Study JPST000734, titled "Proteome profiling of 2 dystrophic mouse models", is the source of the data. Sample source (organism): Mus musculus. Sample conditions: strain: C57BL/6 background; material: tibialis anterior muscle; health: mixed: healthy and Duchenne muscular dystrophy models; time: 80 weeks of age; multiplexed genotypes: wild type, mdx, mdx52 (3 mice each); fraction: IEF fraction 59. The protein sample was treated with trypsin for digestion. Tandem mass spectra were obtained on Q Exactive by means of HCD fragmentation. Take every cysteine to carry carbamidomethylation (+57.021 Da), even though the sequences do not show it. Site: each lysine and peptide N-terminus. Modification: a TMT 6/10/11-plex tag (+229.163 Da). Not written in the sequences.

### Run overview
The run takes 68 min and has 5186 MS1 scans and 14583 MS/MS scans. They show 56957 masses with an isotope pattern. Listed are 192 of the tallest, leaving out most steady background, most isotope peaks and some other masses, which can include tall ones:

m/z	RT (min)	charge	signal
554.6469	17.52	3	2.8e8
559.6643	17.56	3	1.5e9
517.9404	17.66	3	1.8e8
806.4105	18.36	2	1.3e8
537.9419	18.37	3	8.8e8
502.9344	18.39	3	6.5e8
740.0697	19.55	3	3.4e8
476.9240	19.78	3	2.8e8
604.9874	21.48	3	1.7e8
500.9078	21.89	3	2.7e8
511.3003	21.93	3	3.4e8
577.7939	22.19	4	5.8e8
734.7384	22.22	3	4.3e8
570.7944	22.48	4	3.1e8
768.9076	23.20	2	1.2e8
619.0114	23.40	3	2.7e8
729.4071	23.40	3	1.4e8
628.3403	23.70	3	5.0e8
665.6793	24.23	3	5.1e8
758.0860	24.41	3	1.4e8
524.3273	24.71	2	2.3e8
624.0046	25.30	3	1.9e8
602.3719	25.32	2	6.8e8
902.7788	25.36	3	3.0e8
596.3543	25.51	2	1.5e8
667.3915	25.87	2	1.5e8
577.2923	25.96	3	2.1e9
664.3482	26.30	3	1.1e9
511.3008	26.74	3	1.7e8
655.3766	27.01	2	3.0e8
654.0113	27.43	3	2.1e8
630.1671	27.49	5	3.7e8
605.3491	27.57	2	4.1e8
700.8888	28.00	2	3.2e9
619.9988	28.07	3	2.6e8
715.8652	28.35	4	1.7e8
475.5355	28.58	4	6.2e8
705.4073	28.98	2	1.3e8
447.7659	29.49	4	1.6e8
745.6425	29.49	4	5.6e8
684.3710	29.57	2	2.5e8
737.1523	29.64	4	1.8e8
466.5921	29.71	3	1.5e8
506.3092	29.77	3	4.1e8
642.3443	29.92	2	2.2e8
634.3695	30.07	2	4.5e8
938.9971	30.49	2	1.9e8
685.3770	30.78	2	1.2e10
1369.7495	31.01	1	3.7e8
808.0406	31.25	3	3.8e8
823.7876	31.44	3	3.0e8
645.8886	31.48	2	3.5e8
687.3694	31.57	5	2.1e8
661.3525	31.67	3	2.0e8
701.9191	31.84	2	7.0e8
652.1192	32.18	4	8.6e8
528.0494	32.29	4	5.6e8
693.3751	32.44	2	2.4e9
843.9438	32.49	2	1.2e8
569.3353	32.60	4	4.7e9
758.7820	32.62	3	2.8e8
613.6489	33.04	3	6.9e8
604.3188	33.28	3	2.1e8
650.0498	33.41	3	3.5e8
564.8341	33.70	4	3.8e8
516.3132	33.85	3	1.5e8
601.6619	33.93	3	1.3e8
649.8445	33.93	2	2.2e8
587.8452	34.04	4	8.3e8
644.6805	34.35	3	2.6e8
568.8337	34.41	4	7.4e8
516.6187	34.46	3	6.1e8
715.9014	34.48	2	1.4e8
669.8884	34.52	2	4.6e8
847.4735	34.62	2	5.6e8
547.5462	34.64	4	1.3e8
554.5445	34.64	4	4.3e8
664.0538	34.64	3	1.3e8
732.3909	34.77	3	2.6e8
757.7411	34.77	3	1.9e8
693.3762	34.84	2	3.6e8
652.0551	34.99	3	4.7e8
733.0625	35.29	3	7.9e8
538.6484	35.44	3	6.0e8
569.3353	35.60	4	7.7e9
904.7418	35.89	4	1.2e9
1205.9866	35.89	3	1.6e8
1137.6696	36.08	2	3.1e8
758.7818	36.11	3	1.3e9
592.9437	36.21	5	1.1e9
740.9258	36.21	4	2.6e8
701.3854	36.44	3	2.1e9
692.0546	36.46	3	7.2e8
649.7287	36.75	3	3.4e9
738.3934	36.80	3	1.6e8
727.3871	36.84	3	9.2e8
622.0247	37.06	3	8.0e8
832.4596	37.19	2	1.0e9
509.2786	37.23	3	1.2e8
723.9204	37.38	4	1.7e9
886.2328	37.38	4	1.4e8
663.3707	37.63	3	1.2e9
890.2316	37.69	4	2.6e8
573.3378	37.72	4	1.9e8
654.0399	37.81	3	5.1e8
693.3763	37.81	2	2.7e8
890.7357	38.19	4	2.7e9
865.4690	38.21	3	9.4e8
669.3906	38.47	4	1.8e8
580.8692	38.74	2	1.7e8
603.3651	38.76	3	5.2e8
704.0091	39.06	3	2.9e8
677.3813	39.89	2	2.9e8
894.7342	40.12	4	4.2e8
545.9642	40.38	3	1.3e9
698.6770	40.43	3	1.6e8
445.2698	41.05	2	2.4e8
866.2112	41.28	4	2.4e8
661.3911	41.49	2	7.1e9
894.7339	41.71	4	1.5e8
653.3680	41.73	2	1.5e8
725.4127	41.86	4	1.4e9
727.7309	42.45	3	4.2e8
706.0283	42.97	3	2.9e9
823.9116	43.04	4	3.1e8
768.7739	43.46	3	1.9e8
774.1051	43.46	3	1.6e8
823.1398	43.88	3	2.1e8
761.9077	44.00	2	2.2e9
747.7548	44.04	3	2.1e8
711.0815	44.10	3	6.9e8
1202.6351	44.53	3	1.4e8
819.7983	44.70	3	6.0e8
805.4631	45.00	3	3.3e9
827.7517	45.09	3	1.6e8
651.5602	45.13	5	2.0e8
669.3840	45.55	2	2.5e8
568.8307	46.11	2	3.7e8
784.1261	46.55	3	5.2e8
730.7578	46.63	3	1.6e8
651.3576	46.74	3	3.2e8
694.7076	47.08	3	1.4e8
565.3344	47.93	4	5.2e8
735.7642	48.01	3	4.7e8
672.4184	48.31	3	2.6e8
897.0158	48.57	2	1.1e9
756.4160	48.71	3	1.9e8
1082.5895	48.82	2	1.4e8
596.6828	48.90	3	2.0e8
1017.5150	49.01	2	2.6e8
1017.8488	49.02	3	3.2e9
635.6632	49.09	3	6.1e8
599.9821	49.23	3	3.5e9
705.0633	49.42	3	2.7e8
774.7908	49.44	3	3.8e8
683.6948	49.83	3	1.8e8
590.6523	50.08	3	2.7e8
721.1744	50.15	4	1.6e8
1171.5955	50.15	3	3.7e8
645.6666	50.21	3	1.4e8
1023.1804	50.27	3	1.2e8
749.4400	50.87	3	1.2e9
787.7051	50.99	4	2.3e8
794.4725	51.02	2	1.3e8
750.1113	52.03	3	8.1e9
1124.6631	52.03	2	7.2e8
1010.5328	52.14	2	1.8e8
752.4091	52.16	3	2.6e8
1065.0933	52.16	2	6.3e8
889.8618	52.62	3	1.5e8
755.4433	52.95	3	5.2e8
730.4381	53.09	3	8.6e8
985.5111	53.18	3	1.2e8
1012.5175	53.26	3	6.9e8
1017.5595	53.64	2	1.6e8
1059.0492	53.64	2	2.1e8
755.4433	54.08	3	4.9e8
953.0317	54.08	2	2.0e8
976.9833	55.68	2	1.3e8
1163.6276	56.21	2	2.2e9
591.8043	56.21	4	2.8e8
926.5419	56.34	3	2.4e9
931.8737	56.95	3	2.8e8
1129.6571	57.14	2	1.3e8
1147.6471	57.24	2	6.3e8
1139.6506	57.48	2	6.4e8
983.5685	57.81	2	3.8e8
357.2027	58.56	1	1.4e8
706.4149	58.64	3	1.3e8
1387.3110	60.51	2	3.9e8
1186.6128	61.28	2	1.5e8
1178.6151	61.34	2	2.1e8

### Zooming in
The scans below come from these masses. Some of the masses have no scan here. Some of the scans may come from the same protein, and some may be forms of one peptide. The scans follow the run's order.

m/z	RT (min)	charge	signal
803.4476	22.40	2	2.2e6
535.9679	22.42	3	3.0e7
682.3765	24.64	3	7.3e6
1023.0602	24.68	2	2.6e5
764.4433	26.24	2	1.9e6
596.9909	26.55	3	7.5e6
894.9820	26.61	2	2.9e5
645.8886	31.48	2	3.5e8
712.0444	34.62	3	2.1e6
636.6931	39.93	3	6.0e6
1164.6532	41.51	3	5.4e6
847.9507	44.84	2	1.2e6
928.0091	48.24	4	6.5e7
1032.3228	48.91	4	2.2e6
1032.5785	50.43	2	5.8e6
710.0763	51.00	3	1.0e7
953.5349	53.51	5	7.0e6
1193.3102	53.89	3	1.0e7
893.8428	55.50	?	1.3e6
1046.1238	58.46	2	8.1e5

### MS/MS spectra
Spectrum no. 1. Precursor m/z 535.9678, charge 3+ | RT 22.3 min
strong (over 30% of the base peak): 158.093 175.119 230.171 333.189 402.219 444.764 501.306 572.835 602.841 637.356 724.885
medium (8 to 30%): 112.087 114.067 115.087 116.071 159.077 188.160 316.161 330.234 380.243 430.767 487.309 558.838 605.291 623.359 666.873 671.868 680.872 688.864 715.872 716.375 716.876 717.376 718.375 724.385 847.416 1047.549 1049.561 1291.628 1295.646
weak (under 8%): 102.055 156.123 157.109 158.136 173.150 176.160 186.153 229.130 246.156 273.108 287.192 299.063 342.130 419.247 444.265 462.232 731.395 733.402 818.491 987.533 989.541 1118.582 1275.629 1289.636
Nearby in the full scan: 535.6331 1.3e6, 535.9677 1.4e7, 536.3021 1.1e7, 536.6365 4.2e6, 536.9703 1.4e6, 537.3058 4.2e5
Possible peptides: {"GDKEIE(me)ESAR": "fairly high"}
Marked peaks:
y1+ 175.119
y2+ 246.156
y3+ 333.189
y4+ 462.232
y5+ 605.291
y6+ 718.375
y7+ 847.416
y8++ 602.841
b1+ 287.192
b2+ 402.219
b3++ 380.243
b4++ 444.764
b5++ 501.306
b6++ 572.835
b7++ 637.356
b8++ 680.872
y1-H2O+ 157.109
y1-NH3+ 158.093
y2-NH3+ 229.130
y3-NH3+ 316.161
b8-H2O++ 671.868
internal SA 159.077
internal E(me)E 273.108
internal KE 487.309
imm E 102.055
imm R-NH3 112.087
whole tag 230.171

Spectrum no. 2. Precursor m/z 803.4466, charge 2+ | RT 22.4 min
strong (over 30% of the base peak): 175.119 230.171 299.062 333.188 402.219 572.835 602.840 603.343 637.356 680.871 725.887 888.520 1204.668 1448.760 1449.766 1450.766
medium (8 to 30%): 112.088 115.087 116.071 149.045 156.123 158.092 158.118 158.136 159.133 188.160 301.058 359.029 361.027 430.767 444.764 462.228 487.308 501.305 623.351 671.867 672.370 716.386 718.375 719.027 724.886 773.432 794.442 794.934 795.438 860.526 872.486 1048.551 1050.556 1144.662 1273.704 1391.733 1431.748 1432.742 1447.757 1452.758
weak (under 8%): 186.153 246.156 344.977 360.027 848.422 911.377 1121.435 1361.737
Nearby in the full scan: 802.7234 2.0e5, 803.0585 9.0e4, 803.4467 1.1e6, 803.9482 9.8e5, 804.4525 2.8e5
The same neutral mass as scan 1, in a different charge state and at about the same time. Recurring here: that scan's b7++, b8++, y1+, y2+, y3+, y4+, y6+ and y8++.
Possible peptides: {"GDKEIE(me)ESAR": "fairly high"}
Marked peaks:
y1+ 175.119
y2+ 246.156
y3+ 333.188
y4+ 462.228
y6+ 718.375
y8+ 1204.668
y8++ 602.840
b2+ 402.219
b4+ 888.520
b5++ 501.305
b6+ 1144.662
b6++ 572.835
b7+ 1273.704
b7++ 637.356
b8++ 680.871
b9++ 716.386
y1-NH3+ 158.092
b8-H2O++ 671.867
a4+ 860.526
precursor-H2O++ 794.442
precursor-NH3++ 794.934
internal KE 487.308
imm R-NH3 112.088
whole tag 230.171
y8++ isotope 603.343

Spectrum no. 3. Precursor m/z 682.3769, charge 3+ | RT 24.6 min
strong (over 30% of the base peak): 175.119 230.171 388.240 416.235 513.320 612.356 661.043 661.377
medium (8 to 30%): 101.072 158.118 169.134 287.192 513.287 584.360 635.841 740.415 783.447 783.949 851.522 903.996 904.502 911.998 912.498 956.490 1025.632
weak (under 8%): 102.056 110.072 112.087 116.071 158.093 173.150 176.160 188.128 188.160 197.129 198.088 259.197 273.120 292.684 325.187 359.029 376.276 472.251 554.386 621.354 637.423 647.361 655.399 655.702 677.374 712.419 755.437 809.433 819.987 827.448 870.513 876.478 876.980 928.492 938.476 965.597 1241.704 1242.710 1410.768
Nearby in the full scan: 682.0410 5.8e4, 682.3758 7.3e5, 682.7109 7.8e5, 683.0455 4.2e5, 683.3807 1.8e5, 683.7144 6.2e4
Possible peptides: {"GEPVQSEPVKM(ox)VDR": "high"}
Marked peaks:
y1+ 175.119
b1+ 287.192
b2+ 416.235
b3+ 513.287
b4+ 612.356
b5+ 740.415
b6+ 827.448
b7+ 956.490
b10++ 755.437
y1-NH3+ 158.093
y2-NH3+ 273.120
y4-CH4SO+ 472.251
y5-NH3+ 876.478
y7-CH4SO+ 1025.632
y9-CH4SO+ 1241.704
b6-H2O+ 809.433
b7-H2O+ 938.476
a1+ 259.197
a2+ 388.240
a4+ 584.360
a5+ 712.419
a7+ 928.492
precursor-CH4SO+++ 661.043
internal PVQ 325.187
internal PVK 554.386
imm Q 101.072
imm E 102.056
imm R-NH3 112.087
whole tag 230.171
precursor-CH4SO+++ isotope 661.377
y9-CH4SO+ isotope 1242.710

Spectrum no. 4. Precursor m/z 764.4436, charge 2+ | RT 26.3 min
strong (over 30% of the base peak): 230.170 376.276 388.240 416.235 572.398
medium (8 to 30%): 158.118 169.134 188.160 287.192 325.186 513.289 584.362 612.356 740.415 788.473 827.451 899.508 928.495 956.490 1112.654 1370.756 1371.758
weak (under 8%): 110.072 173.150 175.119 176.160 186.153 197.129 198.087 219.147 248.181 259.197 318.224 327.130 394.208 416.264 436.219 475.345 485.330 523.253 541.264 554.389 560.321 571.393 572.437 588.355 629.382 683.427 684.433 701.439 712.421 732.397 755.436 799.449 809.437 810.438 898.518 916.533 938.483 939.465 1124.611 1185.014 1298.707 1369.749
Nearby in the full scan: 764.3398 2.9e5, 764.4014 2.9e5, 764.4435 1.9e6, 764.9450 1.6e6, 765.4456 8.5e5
Relative to scan 3, this peptide measures about 517.24 Da lighter. Shared peaks include scan 3's b1+, b2+, b3+, b4+, b5+, b6+ and b7+.
Possible peptides: {"GEPVQSEPVK": "high"}
Marked peaks:
y1+ 376.276
y2+ 475.345
y3+ 572.398
y4+ 701.439
y5+ 788.473
y6+ 916.533
y8+ 1112.654
b1+ 287.192
b2+ 416.235
b3+ 513.289
b4+ 612.356
b5+ 740.415
b6+ 827.451
b7+ 956.490
y3-H2O+ 554.389
y4-H2O+ 683.427
y6-H2O+ 898.518
y6-NH3+ 899.508
b6-H2O+ 809.437
b7-H2O+ 938.483
b7-NH3+ 939.465
a1+ 259.197
a2+ 388.240
a4+ 584.362
a5+ 712.421
a6+ 799.449
a7+ 928.495
precursor-H2O++ 755.436
internal PV-CO 169.134
internal PV 197.129
internal PVQ 325.186
internal PVQSE 541.264
whole tag 230.170

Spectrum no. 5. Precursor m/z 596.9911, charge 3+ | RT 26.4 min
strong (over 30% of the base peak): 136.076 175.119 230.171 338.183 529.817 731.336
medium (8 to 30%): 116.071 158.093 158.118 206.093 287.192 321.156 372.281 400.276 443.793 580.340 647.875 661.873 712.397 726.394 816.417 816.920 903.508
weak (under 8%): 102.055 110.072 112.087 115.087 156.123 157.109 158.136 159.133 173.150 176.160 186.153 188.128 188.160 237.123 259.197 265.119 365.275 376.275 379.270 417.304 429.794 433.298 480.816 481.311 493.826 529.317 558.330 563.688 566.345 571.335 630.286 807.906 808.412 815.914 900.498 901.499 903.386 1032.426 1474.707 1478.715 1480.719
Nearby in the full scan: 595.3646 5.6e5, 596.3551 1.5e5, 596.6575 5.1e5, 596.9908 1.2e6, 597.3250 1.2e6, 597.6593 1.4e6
Possible peptides: {"GLKEGDTYEYR": "high"}
Marked peaks:
y1+ 175.119
y2+ 338.183
y4+ 630.286
y5+ 731.336
y7+ 903.386
y8+ 1032.426
b1+ 287.192
b2+ 400.276
b3++ 379.270
b4++ 443.793
b6++ 529.817
b7++ 580.340
b8++ 661.873
b9++ 726.394
y1-H2O+ 157.109
y1-NH3+ 158.093
y2-NH3+ 321.156
b7-H2O++ 571.335
a1+ 259.197
a2+ 372.281
internal TY-CO 237.123
internal TY 265.119
imm E 102.055
imm R-NH3 112.087
imm Y 136.076
whole tag 230.171

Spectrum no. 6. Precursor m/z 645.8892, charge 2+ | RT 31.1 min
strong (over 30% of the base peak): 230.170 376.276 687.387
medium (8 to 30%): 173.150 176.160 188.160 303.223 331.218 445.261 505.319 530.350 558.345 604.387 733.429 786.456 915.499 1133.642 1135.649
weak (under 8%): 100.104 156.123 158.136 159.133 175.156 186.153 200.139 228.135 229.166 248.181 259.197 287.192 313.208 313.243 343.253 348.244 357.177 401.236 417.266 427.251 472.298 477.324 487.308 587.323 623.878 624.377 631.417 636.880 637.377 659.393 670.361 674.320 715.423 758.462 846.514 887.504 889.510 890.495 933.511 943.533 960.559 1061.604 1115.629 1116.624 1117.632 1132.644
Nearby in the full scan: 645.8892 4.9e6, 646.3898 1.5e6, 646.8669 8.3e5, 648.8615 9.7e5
Possible peptides: {"TNLEVEK": "high"}
Marked peaks:
y1+ 376.276
y2+ 505.319
y3+ 604.387
y4+ 733.429
y5+ 846.514
y6+ 960.559
b1+ 331.218
b2+ 445.261
b3+ 558.345
b4+ 687.387
b5+ 786.456
b6+ 915.499
y2-H2O+ 487.308
y4-H2O+ 715.423
y6-NH3+ 943.533
b2-H2O+ 427.251
b4-NH3+ 670.361
a1+ 303.223
a2+ 417.266
a3+ 530.350
a4+ 659.393
a5+ 758.462
a6+ 887.504
precursor-H2O++ 636.880
precursor-NH3++ 637.377
internal NL-CO 200.139
internal NL 228.135
internal NLE 357.177
whole tag 230.170

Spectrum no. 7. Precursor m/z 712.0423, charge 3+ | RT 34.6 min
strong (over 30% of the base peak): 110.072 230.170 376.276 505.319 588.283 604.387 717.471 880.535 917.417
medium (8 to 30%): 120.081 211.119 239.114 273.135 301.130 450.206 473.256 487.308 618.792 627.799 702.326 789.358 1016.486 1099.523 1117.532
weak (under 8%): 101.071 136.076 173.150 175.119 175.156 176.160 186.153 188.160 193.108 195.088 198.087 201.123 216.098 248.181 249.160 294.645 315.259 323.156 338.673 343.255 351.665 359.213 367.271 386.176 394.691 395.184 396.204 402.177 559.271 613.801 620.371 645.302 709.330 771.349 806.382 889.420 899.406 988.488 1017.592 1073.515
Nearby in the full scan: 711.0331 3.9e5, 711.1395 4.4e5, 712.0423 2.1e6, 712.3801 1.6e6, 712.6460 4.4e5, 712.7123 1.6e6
Possible peptides: {"ENDGGSQVTHYIVEK": "fairly high"}
Marked peaks:
y1+ 376.276
y2+ 505.319
y3+ 604.387
y4+ 717.471
y5+ 880.535
y6+ 1017.592
b1+ 359.213
b2+ 473.256
b3+ 588.283
b4+ 645.302
b5+ 702.326
b6+ 789.358
b7+ 917.417
b8+ 1016.486
b9+ 1117.532
b10++ 627.799
b11++ 709.330
y2-H2O+ 487.308
b6-H2O+ 771.349
b7-H2O+ 899.406
b9-H2O+ 1099.523
b10-H2O++ 618.792
a7+ 889.420
a8+ 988.488
internal SQ-H2O 198.087
internal VT 201.123
internal TH-CO 211.119
internal SQ 216.098
internal TH 239.114
internal HY-CO 273.135
internal HY 301.130
internal THY 402.177
imm Q 101.071
imm H 110.072
imm Y 136.076
whole tag 230.170

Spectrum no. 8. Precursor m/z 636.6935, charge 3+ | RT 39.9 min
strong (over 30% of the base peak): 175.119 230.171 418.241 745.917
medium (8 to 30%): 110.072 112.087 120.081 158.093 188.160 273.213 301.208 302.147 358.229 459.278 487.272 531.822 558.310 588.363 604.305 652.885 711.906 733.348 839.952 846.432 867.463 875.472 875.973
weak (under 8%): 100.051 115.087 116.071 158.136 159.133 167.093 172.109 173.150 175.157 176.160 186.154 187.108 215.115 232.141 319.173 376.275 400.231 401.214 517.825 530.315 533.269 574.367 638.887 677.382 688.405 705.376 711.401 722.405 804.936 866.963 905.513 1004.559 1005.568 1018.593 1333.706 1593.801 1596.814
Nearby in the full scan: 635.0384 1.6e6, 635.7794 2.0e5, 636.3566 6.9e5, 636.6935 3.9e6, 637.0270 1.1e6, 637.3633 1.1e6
Possible peptides: {"AGEAFKLEADVSGR": "high"}
Marked peaks:
y1+ 175.119
y2+ 232.141
y3+ 319.173
y4+ 418.241
y5+ 533.269
y6+ 604.305
y7+ 733.348
y8+ 846.432
y11++ 711.401
b1+ 301.208
b2+ 358.229
b3+ 487.272
b4+ 558.310
b5+ 705.376
b6++ 531.822
b7++ 588.363
b8++ 652.885
b9++ 688.405
b10++ 745.917
y1-NH3+ 158.093
y2-NH3+ 215.115
y3-NH3+ 302.147
y4-H2O+ 400.231
y4-NH3+ 401.214
a1+ 273.213
a3+ 459.278
a4+ 530.315
a5+ 677.382
internal VS 187.108
imm R-NH3 112.087
imm F 120.081
whole tag 230.171

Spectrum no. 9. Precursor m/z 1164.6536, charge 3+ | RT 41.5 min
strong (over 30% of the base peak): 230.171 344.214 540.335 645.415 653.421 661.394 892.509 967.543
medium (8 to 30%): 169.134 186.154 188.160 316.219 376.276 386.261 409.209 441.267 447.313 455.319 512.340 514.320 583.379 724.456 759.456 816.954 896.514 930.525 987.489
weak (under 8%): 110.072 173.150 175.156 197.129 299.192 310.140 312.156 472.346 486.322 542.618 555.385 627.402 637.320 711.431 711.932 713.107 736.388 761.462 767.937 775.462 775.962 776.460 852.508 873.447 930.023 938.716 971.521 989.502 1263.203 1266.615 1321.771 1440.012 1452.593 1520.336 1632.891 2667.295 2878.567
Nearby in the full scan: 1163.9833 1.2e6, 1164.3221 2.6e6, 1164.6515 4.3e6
Possible peptides: {"NPVIAQDPKQPPDPPVDVEVHNPTAK with an M+2 precursor": "high"}
Marked peaks:
y1+ 376.276
y2+ 447.313
y4+ 645.415
y5+ 759.456
y6+ 896.514
b1+ 344.214
b2+ 441.267
b3+ 540.335
b4+ 653.421
b5+ 724.456
b6+ 852.508
b7+ 967.543
b9++ 711.431
b10++ 775.462
b13++ 930.023
y4-H2O+ 627.402
a1+ 316.219
a3+ 512.340
internal PV-CO 169.134
internal PV 197.129
internal PPD 310.140
internal PVD 312.156
internal DPPV 409.209
internal PK 455.319
internal KQ 486.322
internal PKQ 583.379
internal PPVDVE 637.320
internal PKQPPD 892.509
imm H 110.072
whole tag 230.171
b9++ isotope 711.932
b10++ isotope 775.962
b10++ 2nd isotope 776.460
b13++ isotope 930.525

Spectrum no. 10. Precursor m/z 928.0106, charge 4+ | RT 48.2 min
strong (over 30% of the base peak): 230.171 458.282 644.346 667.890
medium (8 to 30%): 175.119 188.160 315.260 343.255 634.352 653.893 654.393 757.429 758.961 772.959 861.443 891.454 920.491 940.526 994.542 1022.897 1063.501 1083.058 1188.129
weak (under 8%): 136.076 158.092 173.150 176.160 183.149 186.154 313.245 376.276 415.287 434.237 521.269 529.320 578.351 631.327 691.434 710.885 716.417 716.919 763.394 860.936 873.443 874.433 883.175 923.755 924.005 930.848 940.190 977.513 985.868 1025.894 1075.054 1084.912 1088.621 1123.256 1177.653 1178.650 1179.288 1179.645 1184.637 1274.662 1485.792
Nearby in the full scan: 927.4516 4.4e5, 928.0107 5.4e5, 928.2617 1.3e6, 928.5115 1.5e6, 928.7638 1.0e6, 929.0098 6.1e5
Possible peptides: {"IDADIYGKPIPTTQW(diox)VKGDQELSSTAR": "medium"}
Marked peaks:
y1+ 175.119
y4+ 434.237
y5+ 521.269
y6+ 634.352
y7+ 763.394
y8+ 891.454
y10+ 1063.501
y11++ 710.885
y17++ 1083.058
y19++ 1188.129
b1+ 343.255
b2+ 458.282
b3+ 529.320
b4+ 644.346
b5+ 757.429
b6+ 920.491
b7+ 977.513
b8++ 667.890
b9++ 716.417
b10++ 772.959
b19+++ 940.190
b21+++ 1025.894
y1-NH3+ 158.092
y8-H2O+ 873.443
y8-NH3+ 874.433
y13-NH3++ 860.936
a1+ 315.260
precursor-NH3++++ 923.755
internal GK 415.287
internal YGK 578.351
internal IYGK 691.434
imm Y 136.076
whole tag 230.171
b9++ isotope 716.919
y13-NH3++ isotope 861.443
precursor-NH3++++ isotope 924.005
b19+++ isotope 940.526

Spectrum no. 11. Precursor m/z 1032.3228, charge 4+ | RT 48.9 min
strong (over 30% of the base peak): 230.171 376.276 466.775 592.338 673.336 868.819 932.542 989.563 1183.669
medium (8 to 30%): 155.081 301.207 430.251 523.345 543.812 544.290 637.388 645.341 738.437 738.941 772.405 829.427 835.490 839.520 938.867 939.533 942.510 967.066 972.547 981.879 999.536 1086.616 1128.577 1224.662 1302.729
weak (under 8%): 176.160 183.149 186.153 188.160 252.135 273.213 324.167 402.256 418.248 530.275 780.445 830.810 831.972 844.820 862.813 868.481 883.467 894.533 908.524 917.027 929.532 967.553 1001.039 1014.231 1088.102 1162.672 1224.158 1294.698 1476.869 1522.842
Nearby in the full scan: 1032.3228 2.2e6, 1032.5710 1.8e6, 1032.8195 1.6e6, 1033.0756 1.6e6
Possible peptides: {"AENEVGIGEPSLPSRPVVAKDPIEPPGPPTNFK": "high"}
Marked peaks:
y1+ 376.276
y2+ 523.345
y3+ 637.388
y4+ 738.437
y5+ 835.490
y5++ 418.248
y6+ 932.542
y6++ 466.775
y7+ 989.563
y8+ 1086.616
y8++ 543.812
y9+ 1183.669
y9++ 592.338
y12+ 1522.842
b1+ 301.207
b2+ 430.251
b3+ 544.290
b4+ 673.336
b5+ 772.405
b6+ 829.427
b7+ 942.510
b8+ 999.536
b9+ 1128.577
b15++ 883.467
b21++ 1302.729
b21+++ 868.819
b23+++ 938.867
b24+++ 981.879
b25+++ 1014.231
y10-H2O+ 1294.698
a1+ 273.213
a2+ 402.256
a4+ 645.341
internal PG 155.081
internal PPG 252.135
internal PVVAKD 839.520
whole tag 230.171

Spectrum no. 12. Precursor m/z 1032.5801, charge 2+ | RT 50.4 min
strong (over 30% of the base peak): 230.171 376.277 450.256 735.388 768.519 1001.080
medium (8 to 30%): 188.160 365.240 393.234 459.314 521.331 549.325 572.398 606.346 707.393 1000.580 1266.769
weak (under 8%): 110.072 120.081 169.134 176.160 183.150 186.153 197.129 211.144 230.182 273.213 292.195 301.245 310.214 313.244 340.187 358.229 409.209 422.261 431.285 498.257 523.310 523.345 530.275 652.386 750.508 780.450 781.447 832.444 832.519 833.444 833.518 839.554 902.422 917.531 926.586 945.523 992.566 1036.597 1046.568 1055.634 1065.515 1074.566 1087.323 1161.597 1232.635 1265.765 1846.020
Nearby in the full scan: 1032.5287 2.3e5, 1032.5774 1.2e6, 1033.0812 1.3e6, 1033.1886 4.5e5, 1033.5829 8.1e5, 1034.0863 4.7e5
Possible peptides: {"YGVGEPLESAPVLM(ox)K": "high"}
Marked peaks:
y1+ 376.277
y2+ 523.310
y5+ 832.519
b1+ 393.234
b2+ 450.256
b3+ 549.325
b4+ 606.346
b5+ 735.388
b6+ 832.444
b7+ 945.523
b8+ 1074.566
b9+ 1161.597
b10+ 1232.635
y2-CH4SO+ 459.314
y3-CH4SO+ 572.398
y5-CH4SO+ 768.519
y6-CH4SO+ 839.554
y7-CH4SO+ 926.586
y8-CH4SO+ 1055.634
y10-CH4SO+ 1265.765
a1+ 365.240
a2+ 422.261
a3+ 521.331
a5+ 707.393
a7+ 917.531
a8+ 1046.568
precursor-CH4SO++ 1000.580
internal PV-CO 169.134
internal PL-CO 183.150
internal PV 197.129
internal PL 211.144
internal PVL 310.214
internal EPL 340.187
internal PLESA 498.257
whole tag 230.171
b6+ isotope 833.444
y10-CH4SO+ isotope 1266.769

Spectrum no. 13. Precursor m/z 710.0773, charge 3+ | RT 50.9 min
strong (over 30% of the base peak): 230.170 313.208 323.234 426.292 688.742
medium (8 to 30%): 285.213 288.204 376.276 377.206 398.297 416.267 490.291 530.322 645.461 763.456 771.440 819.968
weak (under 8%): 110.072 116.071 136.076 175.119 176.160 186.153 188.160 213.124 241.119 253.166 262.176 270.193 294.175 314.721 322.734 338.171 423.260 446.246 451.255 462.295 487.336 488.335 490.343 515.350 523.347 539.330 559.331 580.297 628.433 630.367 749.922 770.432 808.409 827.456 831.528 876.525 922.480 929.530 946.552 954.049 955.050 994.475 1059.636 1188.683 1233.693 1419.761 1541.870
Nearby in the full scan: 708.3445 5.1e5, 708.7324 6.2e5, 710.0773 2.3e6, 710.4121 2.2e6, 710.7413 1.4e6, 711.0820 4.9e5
Possible peptides: {"M(ox)LPPE(me)IELDADLRK": "fairly high"}
Marked peaks:
y1+ 376.276
y3+ 645.461
y3++ 323.234
y5+ 831.528
y5++ 416.267
y6+ 946.552
y7+ 1059.636
y7++ 530.322
y8+ 1188.683
y11+ 1541.870
y11++ 771.440
y12++ 819.968
b1+ 377.206
b2+ 490.291
b5+ 827.456
y2-NH3+ 515.350
y3-NH3+ 628.433
y3-NH3++ 314.721
y6-NH3+ 929.530
b2-CH4SO+ 426.292
b3-CH4SO+ 523.347
b5-CH4SO+ 763.456
b9-CH4SO+ 1233.693
b11-CH4SO+ 1419.761
a2+ 462.295
precursor-CH4SO+++ 688.742
internal PE(me)-CO 213.124
internal PE(me) 241.119
internal LR 270.193
internal PPE(me) 338.171
internal LPPE(me) 451.255
internal PPE(me)IE 580.297
whole tag 230.170

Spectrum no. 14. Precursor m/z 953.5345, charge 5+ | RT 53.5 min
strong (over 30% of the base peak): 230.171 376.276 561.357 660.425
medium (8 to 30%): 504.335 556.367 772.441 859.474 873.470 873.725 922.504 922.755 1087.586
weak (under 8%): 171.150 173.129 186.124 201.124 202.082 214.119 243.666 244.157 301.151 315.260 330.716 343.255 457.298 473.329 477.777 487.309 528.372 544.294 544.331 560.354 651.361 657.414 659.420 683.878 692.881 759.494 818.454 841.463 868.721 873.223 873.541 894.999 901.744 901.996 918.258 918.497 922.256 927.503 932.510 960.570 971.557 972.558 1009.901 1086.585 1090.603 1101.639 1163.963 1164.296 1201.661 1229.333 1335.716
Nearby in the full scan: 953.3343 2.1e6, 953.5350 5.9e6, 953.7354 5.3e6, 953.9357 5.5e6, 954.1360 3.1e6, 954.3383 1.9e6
Possible peptides: {"INVTDSLDLTTLSIKETHKDDGGQYGITVSNVVGQK with an M+1 precursor": "high"}
Marked peaks:
y1+ 376.276
y2+ 504.335
y3+ 561.357
y4+ 660.425
y4++ 330.716
y5+ 759.494
y6+ 873.541
y7+ 960.570
b1+ 343.255
b2+ 457.298
b3+ 556.367
b4+ 657.414
b5+ 772.441
b6+ 859.474
b7+ 972.558
b8+ 1087.586
b16++ 1101.639
b20+++ 971.557
b21+++ 1009.901
b24+++ 1090.603
b26+++ 1163.963
b27+++ 1201.661
y2-NH3+ 487.309
y2-NH3++ 244.157
y3-NH3+ 544.331
b6-H2O+ 841.463
a1+ 315.260
a3+ 528.372
internal VT-CO 173.129
internal NV-CO 186.124
internal VT 201.124
internal SN 202.082
internal NV 214.119
internal VSN 301.151
whole tag 230.171
b26+++ isotope 1164.296

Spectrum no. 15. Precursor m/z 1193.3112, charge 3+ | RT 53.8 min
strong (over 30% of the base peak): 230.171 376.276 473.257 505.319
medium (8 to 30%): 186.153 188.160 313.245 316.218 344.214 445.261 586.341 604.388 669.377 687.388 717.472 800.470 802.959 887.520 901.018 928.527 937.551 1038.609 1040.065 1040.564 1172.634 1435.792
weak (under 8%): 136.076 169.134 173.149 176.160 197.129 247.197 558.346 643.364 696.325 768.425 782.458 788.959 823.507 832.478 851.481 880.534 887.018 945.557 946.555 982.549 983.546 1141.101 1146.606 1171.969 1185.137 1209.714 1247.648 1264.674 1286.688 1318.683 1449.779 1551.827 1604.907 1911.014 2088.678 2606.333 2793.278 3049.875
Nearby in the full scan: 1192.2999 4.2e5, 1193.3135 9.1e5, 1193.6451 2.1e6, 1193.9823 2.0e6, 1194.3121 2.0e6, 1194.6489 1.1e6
Possible peptides: {"NEITLQW(diox)TKPVYDGGSM(ox)ITGYIVEK": "fairly high"}
Marked peaks:
y1+ 376.276
y2+ 505.319
y3+ 604.388
y4+ 717.472
y5+ 880.534
y6+ 937.551
y7+ 1038.609
b1+ 344.214
b2+ 473.257
b3+ 586.341
b4+ 687.388
b5+ 800.470
b6+ 928.527
b7+ 1146.606
b8+ 1247.648
b9+ 1604.907
b9++ 802.959
b10++ 851.481
b11++ 901.018
b12++ 982.549
b13++ 1040.065
b4-H2O+ 669.377
b5-H2O+ 782.458
a1+ 316.218
a2+ 445.261
a3+ 558.346
precursor-CH4SO+++ 1171.969
internal PV-CO 169.134
internal PV 197.129
imm Y 136.076
whole tag 230.171
b13++ isotope 1040.564

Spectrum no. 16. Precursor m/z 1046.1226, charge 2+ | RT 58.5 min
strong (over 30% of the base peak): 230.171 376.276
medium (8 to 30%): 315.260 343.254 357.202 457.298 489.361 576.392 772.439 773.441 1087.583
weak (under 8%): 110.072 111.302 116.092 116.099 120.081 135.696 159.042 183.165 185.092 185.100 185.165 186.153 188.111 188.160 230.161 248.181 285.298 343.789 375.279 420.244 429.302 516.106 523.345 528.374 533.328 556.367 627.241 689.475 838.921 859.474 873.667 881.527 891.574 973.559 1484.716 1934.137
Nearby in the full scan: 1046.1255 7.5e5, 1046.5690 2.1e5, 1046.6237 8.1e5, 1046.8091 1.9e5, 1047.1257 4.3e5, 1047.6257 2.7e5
Possible peptides: {"INVTDSLDLTTLSIK": "high"}
Marked peaks:
y1+ 376.276
y2+ 489.361
y3+ 576.392
y4+ 689.475
y6+ 891.574
b1+ 343.254
b2+ 457.298
b3+ 556.367
b5+ 772.439
b6+ 859.474
b8+ 1087.583
a1+ 315.260
a2+ 429.302
a3+ 528.374
whole tag 230.171

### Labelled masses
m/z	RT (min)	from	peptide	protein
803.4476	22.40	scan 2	GDKEIE(me)ESAR	Ttn
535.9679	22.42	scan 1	GDKEIE(me)ESAR	Ttn
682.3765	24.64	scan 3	GEPVQSEPVKM(ox)VDR	Ttn
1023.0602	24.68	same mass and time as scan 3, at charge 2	GEPVQSEPVKM(ox)VDR	Ttn
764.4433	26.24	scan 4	GEPVQSEPVK	Ttn
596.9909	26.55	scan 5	GLKEGDTYEYR	Ttn
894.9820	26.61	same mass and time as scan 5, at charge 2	GLKEGDTYEYR	Ttn
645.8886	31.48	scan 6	TNLEVEK	Ttn
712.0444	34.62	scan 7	ENDGGSQVTHYIVEK	Ttn
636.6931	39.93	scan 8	AGEAFKLEADVSGR	Ttn
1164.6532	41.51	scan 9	NPVIAQDPKQPPDPPVDVEVHNPTAK with an M+2 precursor	Ttn
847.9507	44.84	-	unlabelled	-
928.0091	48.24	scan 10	IDADIYGKPIPTTQW(diox)VKGDQELSSTAR (uncertain)	Ttn, if the peptide is right
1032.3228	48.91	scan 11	AENEVGIGEPSLPSRPVVAKDPIEPPGPPTNFK	Ttn
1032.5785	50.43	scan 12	YGVGEPLESAPVLM(ox)K	Ttn
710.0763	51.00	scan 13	M(ox)LPPE(me)IELDADLRK	Ttn
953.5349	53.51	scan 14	INVTDSLDLTTLSIKETHKDDGGQYGITVSNVVGQK with an M+1 precursor	Ttn
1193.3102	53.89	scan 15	NEITLQW(diox)TKPVYDGGSM(ox)ITGYIVEK	Ttn
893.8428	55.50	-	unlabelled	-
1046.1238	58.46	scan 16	INVTDSLDLTTLSIK	Ttn

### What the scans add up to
- Scans 1, 2, 3, 4, 5, 6, 7, 8, 9, 11, 12, 13, 14, 15 and 16: 14 peptides of Titin (Ttn, A2ASS6). These scans cover residues 16358-16383, 18569-18579, 20261-20293, 20512-20526, 22344-22357, 23264-23277, 23644-23657, 24685-24691, 25065-25100, 25324-25348, 25451-25460 and 25588-25602 of its 35213 residues. Scan 10 may belong here too.